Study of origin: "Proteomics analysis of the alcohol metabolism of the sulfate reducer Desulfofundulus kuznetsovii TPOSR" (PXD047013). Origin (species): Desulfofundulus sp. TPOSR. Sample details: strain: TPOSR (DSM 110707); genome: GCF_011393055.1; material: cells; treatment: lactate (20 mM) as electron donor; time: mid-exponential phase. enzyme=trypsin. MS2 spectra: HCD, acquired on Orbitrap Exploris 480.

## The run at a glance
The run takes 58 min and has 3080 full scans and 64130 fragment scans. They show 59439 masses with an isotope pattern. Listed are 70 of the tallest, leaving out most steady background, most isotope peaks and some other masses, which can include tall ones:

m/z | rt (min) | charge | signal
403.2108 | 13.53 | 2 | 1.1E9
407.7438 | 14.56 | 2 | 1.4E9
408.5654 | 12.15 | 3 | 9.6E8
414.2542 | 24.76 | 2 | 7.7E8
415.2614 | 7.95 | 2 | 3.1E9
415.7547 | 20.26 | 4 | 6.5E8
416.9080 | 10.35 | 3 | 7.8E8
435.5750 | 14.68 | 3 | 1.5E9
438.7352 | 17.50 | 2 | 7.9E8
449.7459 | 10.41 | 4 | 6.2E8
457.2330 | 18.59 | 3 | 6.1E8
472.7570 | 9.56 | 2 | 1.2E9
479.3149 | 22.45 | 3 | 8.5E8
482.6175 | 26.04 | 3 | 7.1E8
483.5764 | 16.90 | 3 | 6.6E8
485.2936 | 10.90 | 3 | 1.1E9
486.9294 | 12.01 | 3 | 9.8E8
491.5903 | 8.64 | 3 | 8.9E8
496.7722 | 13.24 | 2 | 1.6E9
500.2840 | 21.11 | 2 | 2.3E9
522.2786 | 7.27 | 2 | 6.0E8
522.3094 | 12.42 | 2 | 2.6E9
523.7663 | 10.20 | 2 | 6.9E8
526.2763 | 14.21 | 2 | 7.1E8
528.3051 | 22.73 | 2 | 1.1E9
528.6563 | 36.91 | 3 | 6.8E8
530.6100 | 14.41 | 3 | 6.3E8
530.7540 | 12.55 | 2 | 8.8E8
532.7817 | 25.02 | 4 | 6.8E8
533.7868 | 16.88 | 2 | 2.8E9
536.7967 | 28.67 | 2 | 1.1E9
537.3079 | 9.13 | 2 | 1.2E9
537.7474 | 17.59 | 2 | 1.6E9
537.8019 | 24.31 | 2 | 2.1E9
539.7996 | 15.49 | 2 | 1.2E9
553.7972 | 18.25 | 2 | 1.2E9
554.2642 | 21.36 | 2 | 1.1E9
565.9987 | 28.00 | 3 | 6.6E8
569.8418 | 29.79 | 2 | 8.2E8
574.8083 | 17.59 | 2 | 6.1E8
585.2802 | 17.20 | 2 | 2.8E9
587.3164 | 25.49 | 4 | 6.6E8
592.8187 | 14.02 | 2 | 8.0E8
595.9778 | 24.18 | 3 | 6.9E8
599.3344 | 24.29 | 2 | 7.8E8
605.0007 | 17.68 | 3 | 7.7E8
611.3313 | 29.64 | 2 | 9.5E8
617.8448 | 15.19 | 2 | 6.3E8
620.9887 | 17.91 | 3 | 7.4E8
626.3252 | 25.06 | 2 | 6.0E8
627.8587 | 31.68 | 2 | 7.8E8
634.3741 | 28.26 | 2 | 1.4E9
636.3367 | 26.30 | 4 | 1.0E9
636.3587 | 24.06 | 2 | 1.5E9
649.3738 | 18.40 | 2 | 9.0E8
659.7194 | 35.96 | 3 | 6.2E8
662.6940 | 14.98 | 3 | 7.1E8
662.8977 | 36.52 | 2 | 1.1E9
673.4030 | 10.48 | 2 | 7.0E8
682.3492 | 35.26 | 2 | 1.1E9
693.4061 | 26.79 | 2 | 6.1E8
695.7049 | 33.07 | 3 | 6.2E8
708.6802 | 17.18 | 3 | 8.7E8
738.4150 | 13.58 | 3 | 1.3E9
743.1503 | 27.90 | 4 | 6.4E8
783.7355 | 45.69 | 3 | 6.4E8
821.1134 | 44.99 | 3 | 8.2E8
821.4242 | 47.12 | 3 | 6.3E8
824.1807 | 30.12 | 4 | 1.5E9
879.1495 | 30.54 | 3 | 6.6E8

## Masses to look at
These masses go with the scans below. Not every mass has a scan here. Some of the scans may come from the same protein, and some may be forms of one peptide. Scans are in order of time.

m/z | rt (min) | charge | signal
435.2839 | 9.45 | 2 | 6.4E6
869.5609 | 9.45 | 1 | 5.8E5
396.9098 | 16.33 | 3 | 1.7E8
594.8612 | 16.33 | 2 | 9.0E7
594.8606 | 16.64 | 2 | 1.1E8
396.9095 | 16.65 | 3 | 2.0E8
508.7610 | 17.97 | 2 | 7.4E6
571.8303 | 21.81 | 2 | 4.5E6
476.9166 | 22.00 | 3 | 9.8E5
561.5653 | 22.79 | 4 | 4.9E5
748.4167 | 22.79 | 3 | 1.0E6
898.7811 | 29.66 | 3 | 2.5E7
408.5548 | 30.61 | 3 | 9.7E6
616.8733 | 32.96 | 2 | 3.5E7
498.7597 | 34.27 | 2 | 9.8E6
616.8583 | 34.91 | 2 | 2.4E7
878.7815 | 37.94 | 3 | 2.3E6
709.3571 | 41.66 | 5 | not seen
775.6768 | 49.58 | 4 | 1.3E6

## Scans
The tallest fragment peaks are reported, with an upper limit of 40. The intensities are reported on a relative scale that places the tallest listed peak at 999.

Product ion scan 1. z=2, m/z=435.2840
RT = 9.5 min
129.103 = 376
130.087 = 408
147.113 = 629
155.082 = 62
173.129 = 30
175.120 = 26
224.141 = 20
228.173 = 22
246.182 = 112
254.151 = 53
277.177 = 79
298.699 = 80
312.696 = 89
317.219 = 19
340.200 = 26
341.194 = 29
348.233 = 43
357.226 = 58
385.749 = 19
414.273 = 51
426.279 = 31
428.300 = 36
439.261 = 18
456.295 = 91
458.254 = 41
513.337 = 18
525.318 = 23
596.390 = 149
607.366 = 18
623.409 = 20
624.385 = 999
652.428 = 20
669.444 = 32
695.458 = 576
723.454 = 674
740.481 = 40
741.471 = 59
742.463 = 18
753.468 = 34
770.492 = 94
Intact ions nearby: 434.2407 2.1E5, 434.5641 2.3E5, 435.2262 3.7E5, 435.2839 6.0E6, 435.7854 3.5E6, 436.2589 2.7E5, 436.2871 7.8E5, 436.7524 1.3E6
Peak identities: 147.113 = y1 +K | 246.182 = y2 +V | 317.219 = y3 +A | 414.273 = y4 +P | 513.337 = y5 +V | 669.444 = y6 +R | 770.492 = y7 +T | 385.749 = y7^2 | 357.226 = b3 +VTR | 456.295 = b4 +V | 277.177 = b5^2 +P | 624.385 = b6 +A | 312.696 = b6^2 | 723.454 = b7 +V | 129.103 = y1-H2O | 130.087 = y1-NH3 | 228.173 = y2-H2O | 753.468 = y7-NH3 | 340.200 = b3-NH3 | 173.129 = a2 | 428.300 = a4 | 596.390 = a6 | 695.458 = a7 | 426.279 = prec-H2O^2
Top candidate: VTRVPAVK
Confidence in the match: near certain, 99%
From: Aldehyde:ferredoxin oxidoreductase (SAMN02745219_01163, A0A1M6EA57, Desulfofundulus thermosubterraneus)

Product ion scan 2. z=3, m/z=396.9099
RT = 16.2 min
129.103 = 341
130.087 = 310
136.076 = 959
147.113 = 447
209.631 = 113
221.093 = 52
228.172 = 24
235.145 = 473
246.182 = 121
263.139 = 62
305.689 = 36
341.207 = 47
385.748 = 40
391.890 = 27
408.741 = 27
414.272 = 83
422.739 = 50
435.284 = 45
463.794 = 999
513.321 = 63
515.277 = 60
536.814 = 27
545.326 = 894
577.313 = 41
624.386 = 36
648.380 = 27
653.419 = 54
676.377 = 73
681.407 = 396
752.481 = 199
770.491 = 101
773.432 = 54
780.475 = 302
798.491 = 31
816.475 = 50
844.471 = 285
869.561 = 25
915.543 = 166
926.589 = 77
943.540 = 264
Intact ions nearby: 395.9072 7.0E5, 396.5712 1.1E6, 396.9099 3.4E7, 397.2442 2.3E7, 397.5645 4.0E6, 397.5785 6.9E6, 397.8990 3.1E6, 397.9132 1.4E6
Relative to scan 1, the neutral mass is about 319.15 Da heavier. Shared peaks include scan 1's y1, y2, y4, y7 and y7^2. Moved by the same mass: that scan's b3 to 676.377 (b6 here), b6 to 943.540 (b9 here).
Peak identities: 147.113 = y1 +K | 246.182 = y2 +V | 414.272 = y4 +PA | 770.491 = y7 +TRV | 385.748 = y7^2 | 869.561 = y8 +V | 435.284 = y8^2 | 926.589 = y9 +G | 463.794 = y9^2 | 545.326 = y10^2 +Y | 263.139 = b2 +VY | 676.377 = b6 | 943.540 = b9 +VPA | 129.103 = y1-H2O | 130.087 = y1-NH3 | 228.172 = y2-H2O | 752.481 = y7-H2O | 536.814 = y10-NH3^2 | 235.145 = a2 | 915.543 = a9 | 221.093 = internal YG | 136.076 = imm Y
Top candidate: VYGVTRVPAVK
Confidence in the match: near certain, 99%
From: Aldehyde:ferredoxin oxidoreductase (SAMN02745219_01163, A0A1M6EA57, Desulfofundulus thermosubterraneus)

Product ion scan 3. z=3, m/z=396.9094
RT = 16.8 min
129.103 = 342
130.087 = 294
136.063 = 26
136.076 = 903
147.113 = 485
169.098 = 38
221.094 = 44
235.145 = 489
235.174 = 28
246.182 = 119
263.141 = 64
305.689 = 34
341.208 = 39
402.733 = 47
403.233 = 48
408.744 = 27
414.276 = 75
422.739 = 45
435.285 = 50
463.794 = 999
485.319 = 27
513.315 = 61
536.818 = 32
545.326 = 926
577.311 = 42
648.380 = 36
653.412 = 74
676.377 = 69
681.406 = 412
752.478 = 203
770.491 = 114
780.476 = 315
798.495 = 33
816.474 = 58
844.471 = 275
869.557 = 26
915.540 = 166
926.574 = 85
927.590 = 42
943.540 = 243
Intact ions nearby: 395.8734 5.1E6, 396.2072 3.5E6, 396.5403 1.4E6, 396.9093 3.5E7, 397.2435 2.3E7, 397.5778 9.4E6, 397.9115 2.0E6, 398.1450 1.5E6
Same precursor as scan 2. Shared peaks include that scan's y2, y4, y7, y8, y8^2, y9, y9^2 and y10^2.
Peak identities: 147.113 = y1 +K | 246.182 = y2 +V | 414.276 = y4 +PA | 770.491 = y7 +TRV | 869.557 = y8 +V | 435.285 = y8^2 | 926.574 = y9 +G | 463.794 = y9^2 | 545.326 = y10^2 +Y | 263.141 = b2 +VY | 676.377 = b6 | 943.540 = b9 +VPA | 129.103 = y1-H2O | 130.087 = y1-NH3 | 752.478 = y7-H2O | 536.818 = y10-NH3^2 | 235.145 = a2 | 915.540 = a9 | 169.098 = internal PA | 221.094 = internal YG | 136.076 = imm Y
Top candidate: VYGVTRVPAVK
Confidence in the match: near certain, 99%
From: Aldehyde:ferredoxin oxidoreductase (SAMN02745219_01163, A0A1M6EA57, Desulfofundulus thermosubterraneus)

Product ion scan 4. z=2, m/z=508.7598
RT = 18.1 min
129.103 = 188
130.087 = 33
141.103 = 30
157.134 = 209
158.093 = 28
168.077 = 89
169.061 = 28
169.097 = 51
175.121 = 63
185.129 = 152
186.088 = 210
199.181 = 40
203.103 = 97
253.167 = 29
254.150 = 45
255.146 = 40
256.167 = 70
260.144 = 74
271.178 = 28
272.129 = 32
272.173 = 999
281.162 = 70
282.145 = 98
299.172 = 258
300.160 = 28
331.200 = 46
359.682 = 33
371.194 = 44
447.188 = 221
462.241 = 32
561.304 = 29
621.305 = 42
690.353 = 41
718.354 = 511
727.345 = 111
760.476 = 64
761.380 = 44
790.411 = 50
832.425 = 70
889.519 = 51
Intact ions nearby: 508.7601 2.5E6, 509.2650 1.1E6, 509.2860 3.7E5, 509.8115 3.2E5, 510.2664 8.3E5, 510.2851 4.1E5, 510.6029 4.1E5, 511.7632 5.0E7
Peak identities: 175.121 = y1 +R | 272.173 = y2 +P | 621.305 = y5 +AYD | 718.354 = y6 +P | 359.682 = y6^2 | 186.088 = b2 +QG | 299.172 = b3 +I | 255.146 = y2-NH3 | 168.077 = b2-H2O | 169.061 = b2-NH3 | 281.162 = b3-H2O | 282.145 = b3-NH3 | 727.345 = b7-H2O | 158.093 = a2 | 271.178 = a3 | 141.103 = internal PA-CO | 169.097 = internal PA | 447.188 = internal PAYD
Top candidate: QGIPAYDPR
Confidence in the match: very likely, 90%
From: Aldehyde:ferredoxin oxidoreductase (SAMN02745219_01163, A0A1M6EA57, Desulfofundulus thermosubterraneus)

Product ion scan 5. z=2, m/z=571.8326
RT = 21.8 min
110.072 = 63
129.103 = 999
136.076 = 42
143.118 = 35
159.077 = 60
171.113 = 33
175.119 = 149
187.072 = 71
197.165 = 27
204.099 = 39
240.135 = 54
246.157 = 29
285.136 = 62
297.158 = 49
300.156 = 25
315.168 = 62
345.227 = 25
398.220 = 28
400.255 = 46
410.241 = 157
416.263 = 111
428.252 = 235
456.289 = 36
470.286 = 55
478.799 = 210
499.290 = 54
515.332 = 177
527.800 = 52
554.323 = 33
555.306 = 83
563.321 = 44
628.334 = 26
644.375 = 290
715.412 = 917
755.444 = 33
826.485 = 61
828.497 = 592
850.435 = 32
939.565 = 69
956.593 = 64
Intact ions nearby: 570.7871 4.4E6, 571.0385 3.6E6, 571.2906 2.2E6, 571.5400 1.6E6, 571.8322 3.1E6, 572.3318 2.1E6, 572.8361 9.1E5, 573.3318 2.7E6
Peak identities: 175.119 = y1 +R | 246.157 = y2 +A | 345.227 = y3 +V | 416.263 = y4 +A | 515.332 = y5 +V | 644.375 = y6 +E | 715.412 = y7 +A | 828.497 = y8 +L | 956.593 = y9 +K | 478.799 = y9^2 | 187.072 = b2 +GE | 315.168 = b3 +K | 428.252 = b4 +L | 499.290 = b5 +A | 628.334 = b6 +E | 939.565 = y9-NH3 | 470.286 = y9-NH3^2 | 297.158 = b3-H2O | 410.241 = b4-H2O | 159.077 = a2 | 400.255 = a4 | 563.321 = prec-NH3^2 | 143.118 = internal VA-CO | 171.113 = internal VA | 300.156 = internal AEV
Top candidate: GEKLAEVAVAR
Confidence in the match: near certain, 99%
From: Aldehyde:ferredoxin oxidoreductase (SAMN02745219_01163, A0A1M6EA57, Desulfofundulus thermosubterraneus)

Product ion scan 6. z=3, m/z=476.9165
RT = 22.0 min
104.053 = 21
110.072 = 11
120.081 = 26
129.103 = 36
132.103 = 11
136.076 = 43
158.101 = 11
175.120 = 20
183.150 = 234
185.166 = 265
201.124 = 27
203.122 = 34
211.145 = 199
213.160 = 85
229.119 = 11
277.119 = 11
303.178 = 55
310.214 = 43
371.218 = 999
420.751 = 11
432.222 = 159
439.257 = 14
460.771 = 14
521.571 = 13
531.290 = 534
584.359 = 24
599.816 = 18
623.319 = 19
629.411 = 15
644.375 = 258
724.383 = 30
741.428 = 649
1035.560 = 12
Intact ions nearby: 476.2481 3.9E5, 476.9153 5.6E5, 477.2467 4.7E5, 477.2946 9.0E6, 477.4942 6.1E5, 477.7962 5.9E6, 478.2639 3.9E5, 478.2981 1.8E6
Peak identities: 175.120 = y1 +R | 629.411 = y5 | 460.771 = y7^2 +YQ | 1035.560 = y8 +D | 599.816 = y9^2 +Y | 203.122 = a2 | 104.053 = imm M | 136.076 = imm Y
Top candidate: MVYDYQVNLKR
Confidence in the match: very likely, 90%
From: Beta-lactamase class A (SAMN02745219_01655, A0A1M6G769, Desulfofundulus thermosubterraneus)

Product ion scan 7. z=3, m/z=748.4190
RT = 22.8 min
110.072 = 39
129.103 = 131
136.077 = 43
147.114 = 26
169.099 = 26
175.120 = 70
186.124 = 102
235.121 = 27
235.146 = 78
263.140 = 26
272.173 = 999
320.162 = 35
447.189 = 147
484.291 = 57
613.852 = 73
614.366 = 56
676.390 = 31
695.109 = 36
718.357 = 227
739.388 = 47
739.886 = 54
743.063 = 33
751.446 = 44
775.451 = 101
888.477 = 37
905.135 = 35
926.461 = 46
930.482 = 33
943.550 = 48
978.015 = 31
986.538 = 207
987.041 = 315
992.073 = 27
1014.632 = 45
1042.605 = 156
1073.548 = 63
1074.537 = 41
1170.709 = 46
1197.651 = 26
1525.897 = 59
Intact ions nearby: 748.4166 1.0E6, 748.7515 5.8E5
Compared with scan 2, the neutral mass is about 1054.53 Da heavier. The peaks in common include that scan's b2, b6 and b9.
Peak identities: 175.120 = y1 +R | 272.173 = y2 +P | 718.357 = y6 | 1073.548 = y10 | 263.140 = b2 +VY | 320.162 = b3 +G | 676.390 = b6 +VTR | 775.451 = b7 +V | 943.550 = b9 +PA | 1042.605 = b10 +V | 1170.709 = b11 +K | 614.366 = b12^2 +G | 1525.897 = b15 +QGI | 986.538 = b19^2 | 978.015 = b19-NH3^2 | 235.146 = a2 | 169.099 = internal PA | 186.124 = internal KG | 447.189 = internal PAYD | 136.077 = imm Y | 987.041 = b19^2 isotope
Top candidate: VYGVTRVPAVKGQGIPAYDPR
Confidence in the match: near certain, 99%
From: Aldehyde:ferredoxin oxidoreductase (SAMN02745219_01163, A0A1M6EA57, Desulfofundulus thermosubterraneus)

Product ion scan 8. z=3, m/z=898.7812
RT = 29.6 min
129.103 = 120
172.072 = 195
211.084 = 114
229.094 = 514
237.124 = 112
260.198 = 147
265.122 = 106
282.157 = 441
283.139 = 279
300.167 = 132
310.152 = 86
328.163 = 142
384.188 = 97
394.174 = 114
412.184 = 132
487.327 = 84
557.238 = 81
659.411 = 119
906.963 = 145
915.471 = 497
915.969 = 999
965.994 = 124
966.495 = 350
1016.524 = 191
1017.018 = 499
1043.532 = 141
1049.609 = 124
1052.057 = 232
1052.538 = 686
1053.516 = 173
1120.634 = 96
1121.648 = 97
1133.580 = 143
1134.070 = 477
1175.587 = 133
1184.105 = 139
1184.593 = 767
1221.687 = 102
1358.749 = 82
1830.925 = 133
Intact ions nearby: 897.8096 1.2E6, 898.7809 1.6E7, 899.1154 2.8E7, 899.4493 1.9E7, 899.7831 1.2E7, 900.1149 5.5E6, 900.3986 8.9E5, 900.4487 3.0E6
Peak identities: 260.198 = y2 +LK | 487.327 = y4 +NI | 659.411 = y6 +TA | 1049.609 = y10 | 1120.634 = y11 +A | 1221.687 = y12 +T | 1358.749 = y13 +H | 915.471 = y18^2 | 965.994 = y19^2 +T | 1016.524 = y20^2 +T | 1133.580 = y22^2 +YA | 1184.105 = y23^2 +T | 172.072 = b2 +GN | 229.094 = b3 +G | 328.163 = b4 +V | 129.103 = y1-H2O | 906.963 = y18-NH3^2 | 1043.532 = y21-NH3^2 | 1175.587 = y23-NH3^2 | 211.084 = b3-H2O | 310.152 = b4-H2O | 412.184 = b5-NH3 | 300.167 = a4 | 915.969 = y18^2 isotope
Top candidate: GNGVTYATTPMGADHTAGYAVTANILK
Confidence in the match: near certain, 99%
From: Aldehyde:ferredoxin oxidoreductase (SAMN02745219_01163, A0A1M6EA57, Desulfofundulus thermosubterraneus)

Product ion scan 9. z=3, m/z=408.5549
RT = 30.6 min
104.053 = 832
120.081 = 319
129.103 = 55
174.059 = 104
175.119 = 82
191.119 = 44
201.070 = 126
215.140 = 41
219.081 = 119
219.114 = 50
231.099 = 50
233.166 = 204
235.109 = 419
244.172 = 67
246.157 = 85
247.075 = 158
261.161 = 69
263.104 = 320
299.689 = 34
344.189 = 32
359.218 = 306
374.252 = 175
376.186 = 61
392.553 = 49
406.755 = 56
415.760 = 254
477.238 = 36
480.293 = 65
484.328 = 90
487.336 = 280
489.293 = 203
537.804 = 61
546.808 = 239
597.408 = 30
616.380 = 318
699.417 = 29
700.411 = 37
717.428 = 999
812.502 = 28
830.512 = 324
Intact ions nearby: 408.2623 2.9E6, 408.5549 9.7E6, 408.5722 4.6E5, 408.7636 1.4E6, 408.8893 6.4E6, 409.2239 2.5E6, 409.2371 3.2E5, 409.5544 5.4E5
Peak identities: 175.119 = y1 +R | 246.157 = y2 +A | 374.252 = y3 +K | 487.336 = y4 +L | 244.172 = y4^2 | 616.380 = y5 +E | 717.428 = y6 +T | 359.218 = y6^2 | 830.512 = y7 +L | 415.760 = y7^2 | 489.293 = y8^2 +F | 546.808 = y9^2 +D | 247.075 = b2 +MD | 299.689 = y5-H2O^2 | 699.417 = y6-H2O | 812.502 = y7-H2O | 406.755 = y7-H2O^2 | 480.293 = y8-H2O^2 | 537.804 = y9-H2O^2 | 219.081 = a2 | 215.140 = internal LT | 231.099 = internal TE | 233.166 = internal FL-CO | 235.109 = internal DF-CO | 261.161 = internal FL | 263.104 = internal DF | 376.186 = internal DFL | 477.238 = internal DFLT | 104.053 = imm M | 120.081 = imm F
Top candidate: MDFLTELKAR
Confidence in the match: near certain, 99%
From: Farnesyl diphosphate synthase (SAMN02745219_02213, A0A1M6I681, Desulfofundulus thermosubterraneus)

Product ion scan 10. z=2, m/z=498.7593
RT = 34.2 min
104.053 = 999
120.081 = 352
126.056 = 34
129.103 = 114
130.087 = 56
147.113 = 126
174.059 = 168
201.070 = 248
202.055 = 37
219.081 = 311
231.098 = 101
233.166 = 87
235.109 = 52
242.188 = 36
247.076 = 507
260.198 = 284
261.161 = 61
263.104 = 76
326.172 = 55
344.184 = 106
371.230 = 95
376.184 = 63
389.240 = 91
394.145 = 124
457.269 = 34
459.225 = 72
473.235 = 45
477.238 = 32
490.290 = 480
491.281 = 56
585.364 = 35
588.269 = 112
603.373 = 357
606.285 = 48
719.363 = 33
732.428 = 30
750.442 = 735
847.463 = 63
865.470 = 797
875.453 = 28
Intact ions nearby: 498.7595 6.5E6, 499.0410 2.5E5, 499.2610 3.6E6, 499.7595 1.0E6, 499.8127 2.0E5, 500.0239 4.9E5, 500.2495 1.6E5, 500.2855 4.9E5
Relative to scan 9, this peptide measures about 227.14 Da lighter. The peaks in common include scan 9's b2. Moved by the same mass: scan 9's y3 to 147.113 (y1 here), y4 to 260.198 (y2 here), y5 to 389.240 (y3 here), y6 to 490.290 (y4 here), y7 to 603.373 (y5 here).
Peak identities: 147.113 = y1 +K | 260.198 = y2 +L | 389.240 = y3 +E | 490.290 = y4 +T | 603.373 = y5 +L | 750.442 = y6 +F | 865.470 = y7 +D | 247.076 = b2 +MD | 394.145 = b3 +F | 129.103 = y1-H2O | 130.087 = y1-NH3 | 242.188 = y2-H2O | 371.230 = y3-H2O | 585.364 = y5-H2O | 732.428 = y6-H2O | 847.463 = y7-H2O | 219.081 = a2 | 231.098 = internal TE | 233.166 = internal FL-CO | 235.109 = internal DF-CO | 261.161 = internal FL | 263.104 = internal DF | 326.172 = internal LTE-H2O | 344.184 = internal LTE | 457.269 = internal LTEL | 477.238 = internal DFLT | 104.053 = imm M | 120.081 = imm F
Top candidate: MDFLTELK
Confidence in the match: near certain, 99%
From: Farnesyl diphosphate synthase (SAMN02745219_02213, A0A1M6I681, Desulfofundulus thermosubterraneus)

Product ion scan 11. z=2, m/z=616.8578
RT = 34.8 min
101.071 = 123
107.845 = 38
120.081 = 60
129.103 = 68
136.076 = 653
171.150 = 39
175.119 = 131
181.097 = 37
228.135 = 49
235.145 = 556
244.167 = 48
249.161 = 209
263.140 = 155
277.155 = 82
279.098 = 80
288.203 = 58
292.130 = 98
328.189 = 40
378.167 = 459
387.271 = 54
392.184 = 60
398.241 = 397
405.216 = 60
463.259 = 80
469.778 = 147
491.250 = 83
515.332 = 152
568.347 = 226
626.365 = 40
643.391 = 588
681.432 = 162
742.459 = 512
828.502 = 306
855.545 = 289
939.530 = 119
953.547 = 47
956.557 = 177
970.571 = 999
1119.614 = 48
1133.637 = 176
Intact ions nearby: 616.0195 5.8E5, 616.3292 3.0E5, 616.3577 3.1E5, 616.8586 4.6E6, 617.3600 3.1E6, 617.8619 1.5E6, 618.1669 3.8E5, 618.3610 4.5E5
Peak identities: 175.119 = y1 +R | 288.203 = y2 +L | 387.271 = y3 +V | 515.332 = y4 +Q | 643.391 = y5 +Q | 742.459 = y6 +V | 855.545 = y7 +L | 970.571 = y8 +D | 1133.637 = y9 +Y | 263.140 = b2 +VY | 378.167 = b3 +D | 491.250 = b4 +L | 626.365 = y5-NH3 | 953.547 = y8-NH3 | 235.145 = a2 | 463.259 = a4 | 228.135 = internal VQ | 279.098 = internal YD | 328.189 = internal DLV | 392.184 = internal YDL | 101.071 = imm Q | 136.076 = imm Y
Top candidate: VYDLVQQVLR
Confidence in the match: near certain, 99%
From: RNA-binding protein YlmH, contains S4-like domain (SAMN02745219_00669, A0A1M6CGK4, Desulfofundulus thermosubterraneus)

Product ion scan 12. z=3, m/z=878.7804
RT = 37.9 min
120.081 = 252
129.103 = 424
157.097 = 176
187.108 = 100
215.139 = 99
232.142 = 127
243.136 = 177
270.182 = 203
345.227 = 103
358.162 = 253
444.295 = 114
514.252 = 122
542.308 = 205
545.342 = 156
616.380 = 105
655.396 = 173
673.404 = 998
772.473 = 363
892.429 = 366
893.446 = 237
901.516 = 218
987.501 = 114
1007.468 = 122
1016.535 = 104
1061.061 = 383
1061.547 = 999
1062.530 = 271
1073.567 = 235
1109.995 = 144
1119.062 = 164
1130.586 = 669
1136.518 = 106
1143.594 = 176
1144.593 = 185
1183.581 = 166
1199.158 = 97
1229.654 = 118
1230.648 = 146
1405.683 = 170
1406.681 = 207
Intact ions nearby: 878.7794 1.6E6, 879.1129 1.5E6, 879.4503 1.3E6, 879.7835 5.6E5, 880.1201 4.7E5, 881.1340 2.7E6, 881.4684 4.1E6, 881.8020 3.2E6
Peak identities: 232.142 = y2 +GR | 345.227 = y3 +L | 444.295 = y4 +V | 545.342 = y5 +T | 616.380 = y6 +A | 673.404 = y7 +G | 772.473 = y8 +V | 901.516 = y9 +E | 1016.535 = y10 +D | 1073.567 = y11 +G | 1130.586 = y12 +G | 1229.654 = y13 +V | 157.097 = b2 +GV | 270.182 = b3 +L | 514.252 = b5 +ED | 987.501 = b9 | 1143.594 = b11 +GV | 1405.683 = b13 +FD | 655.396 = y7-H2O | 129.103 = a2 | 215.139 = internal LE-CO | 243.136 = internal LE | 358.162 = internal LED | 120.081 = imm F | 1144.593 = b11 isotope | 1230.648 = y13 isotope | 1406.681 = b13 isotope
Top candidate: GVLEDPGRYGVFDVGGDEVGATVLGR
Confidence in the match: near certain, 99%
From: CobQ/CobB/MinD/ParA nucleotide binding domain-containing protein (SAMN02745219_02228, A0A1M6I797, Desulfofundulus thermosubterraneus)

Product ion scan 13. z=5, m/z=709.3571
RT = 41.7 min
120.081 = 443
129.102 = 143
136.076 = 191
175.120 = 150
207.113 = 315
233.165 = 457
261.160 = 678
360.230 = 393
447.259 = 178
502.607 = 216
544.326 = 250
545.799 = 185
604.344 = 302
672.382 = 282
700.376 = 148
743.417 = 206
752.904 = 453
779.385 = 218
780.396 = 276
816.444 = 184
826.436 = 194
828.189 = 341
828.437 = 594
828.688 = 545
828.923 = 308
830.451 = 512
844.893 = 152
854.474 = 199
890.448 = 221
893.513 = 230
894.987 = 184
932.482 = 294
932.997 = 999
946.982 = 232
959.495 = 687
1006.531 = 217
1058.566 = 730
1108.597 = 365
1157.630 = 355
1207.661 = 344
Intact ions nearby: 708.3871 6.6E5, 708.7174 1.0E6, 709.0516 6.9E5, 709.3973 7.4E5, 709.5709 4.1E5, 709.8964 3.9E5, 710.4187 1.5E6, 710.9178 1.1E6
Peak identities: -
Top candidate: no confident match

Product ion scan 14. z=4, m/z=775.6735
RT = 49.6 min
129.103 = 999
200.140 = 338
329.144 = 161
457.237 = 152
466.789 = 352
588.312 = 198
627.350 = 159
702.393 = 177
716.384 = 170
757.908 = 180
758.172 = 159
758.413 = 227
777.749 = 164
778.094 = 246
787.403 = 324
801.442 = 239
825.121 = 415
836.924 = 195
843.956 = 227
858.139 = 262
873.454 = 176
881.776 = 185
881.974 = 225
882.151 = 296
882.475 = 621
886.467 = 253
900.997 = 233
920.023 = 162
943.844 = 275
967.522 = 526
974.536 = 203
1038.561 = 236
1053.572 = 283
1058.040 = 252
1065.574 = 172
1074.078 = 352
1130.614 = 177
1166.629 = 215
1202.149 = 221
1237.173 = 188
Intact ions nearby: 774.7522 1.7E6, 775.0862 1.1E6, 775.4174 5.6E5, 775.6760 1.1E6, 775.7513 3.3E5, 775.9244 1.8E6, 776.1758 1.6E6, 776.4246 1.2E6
Peak identities: 466.789 = y7^2 | 702.393 = y11^2 | 881.974 = y14^2 +PFD | 588.312 = y14^3 | 1038.561 = y17^2 +ALE | 1074.078 = y18^2 +A | 716.384 = y18^3 | 1130.614 = y19^2 +L | 777.749 = y20^3 +A | 801.442 = y21^3 +A | 1237.173 = y22^2 +A | 825.121 = y22^3 | 858.139 = y23^3 +V | 943.844 = y26^3 +GEA | 967.522 = y27^3 +A | 200.140 = b2 +AK | 457.237 = b5 +AGE | 627.350 = b7 +AV | 873.454 = y14-NH3^2 | 1065.574 = y18-NH3^2
Top candidate: AKAGEAVAAALAALEPFDERADFLRELVR
Confidence in the match: very likely, 90%
From: Farnesyl diphosphate synthase (SAMN02745219_02213, A0A1M6I681, Desulfofundulus thermosubterraneus)

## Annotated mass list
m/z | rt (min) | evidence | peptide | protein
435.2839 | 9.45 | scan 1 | VTRVPAVK | Aldehyde:ferredoxin oxidoreductase (A0A1M6EA57)
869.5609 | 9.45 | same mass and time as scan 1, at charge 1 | VTRVPAVK | Aldehyde:ferredoxin oxidoreductase (A0A1M6EA57)
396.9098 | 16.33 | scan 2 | VYGVTRVPAVK | Aldehyde:ferredoxin oxidoreductase (A0A1M6EA57)
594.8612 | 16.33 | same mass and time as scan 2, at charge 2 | VYGVTRVPAVK | Aldehyde:ferredoxin oxidoreductase (A0A1M6EA57)
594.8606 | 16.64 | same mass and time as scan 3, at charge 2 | VYGVTRVPAVK | Aldehyde:ferredoxin oxidoreductase (A0A1M6EA57)
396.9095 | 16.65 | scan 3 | VYGVTRVPAVK | Aldehyde:ferredoxin oxidoreductase (A0A1M6EA57)
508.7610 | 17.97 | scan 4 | QGIPAYDPR | Aldehyde:ferredoxin oxidoreductase (A0A1M6EA57)
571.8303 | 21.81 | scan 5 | GEKLAEVAVAR | Aldehyde:ferredoxin oxidoreductase (A0A1M6EA57)
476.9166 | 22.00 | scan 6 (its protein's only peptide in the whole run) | MVYDYQVNLKR | Beta-lactamase class A (A0A1M6G769) (rests on one peptide)
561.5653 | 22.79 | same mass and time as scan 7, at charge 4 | VYGVTRVPAVKGQGIPAYDPR | Aldehyde:ferredoxin oxidoreductase (A0A1M6EA57)
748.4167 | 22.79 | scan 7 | VYGVTRVPAVKGQGIPAYDPR | Aldehyde:ferredoxin oxidoreductase (A0A1M6EA57)
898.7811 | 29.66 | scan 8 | GNGVTYATTPMGADHTAGYAVTANILK | Aldehyde:ferredoxin oxidoreductase (A0A1M6EA57)
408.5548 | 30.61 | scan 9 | MDFLTELKAR | Farnesyl diphosphate synthase (A0A1M6I681)
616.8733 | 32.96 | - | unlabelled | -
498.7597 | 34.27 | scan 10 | MDFLTELK | Farnesyl diphosphate synthase (A0A1M6I681)
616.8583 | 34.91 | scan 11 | VYDLVQQVLR | RNA-binding protein YlmH, contains S4-like domain (A0A1M6CGK4)
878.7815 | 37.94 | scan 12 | GVLEDPGRYGVFDVGGDEVGATVLGR | CobQ/CobB/MinD/ParA nucleotide binding domain-containing protein (A0A1M6I797)
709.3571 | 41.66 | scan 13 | unlabelled | -
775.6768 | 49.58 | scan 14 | AKAGEAVAAALAALEPFDERADFLRELVR | Farnesyl diphosphate synthase (A0A1M6I681)

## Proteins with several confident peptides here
- Scans 1, 2, 3, 4, 5, 7 and 8: 6 peptides of Aldehyde:ferredoxin oxidoreductase (SAMN02745219_01163, A0A1M6EA57, Desulfofundulus thermosubterraneus). These scans cover residues 277-287, 403-423 and 427-453 of its 576 residues.
- Scans 9, 10 and 14: 3 peptides of Farnesyl diphosphate synthase (SAMN02745219_02213, A0A1M6I681, Desulfofundulus thermosubterraneus). These scans cover residues 1-10 and 261-289 of its 296 residues.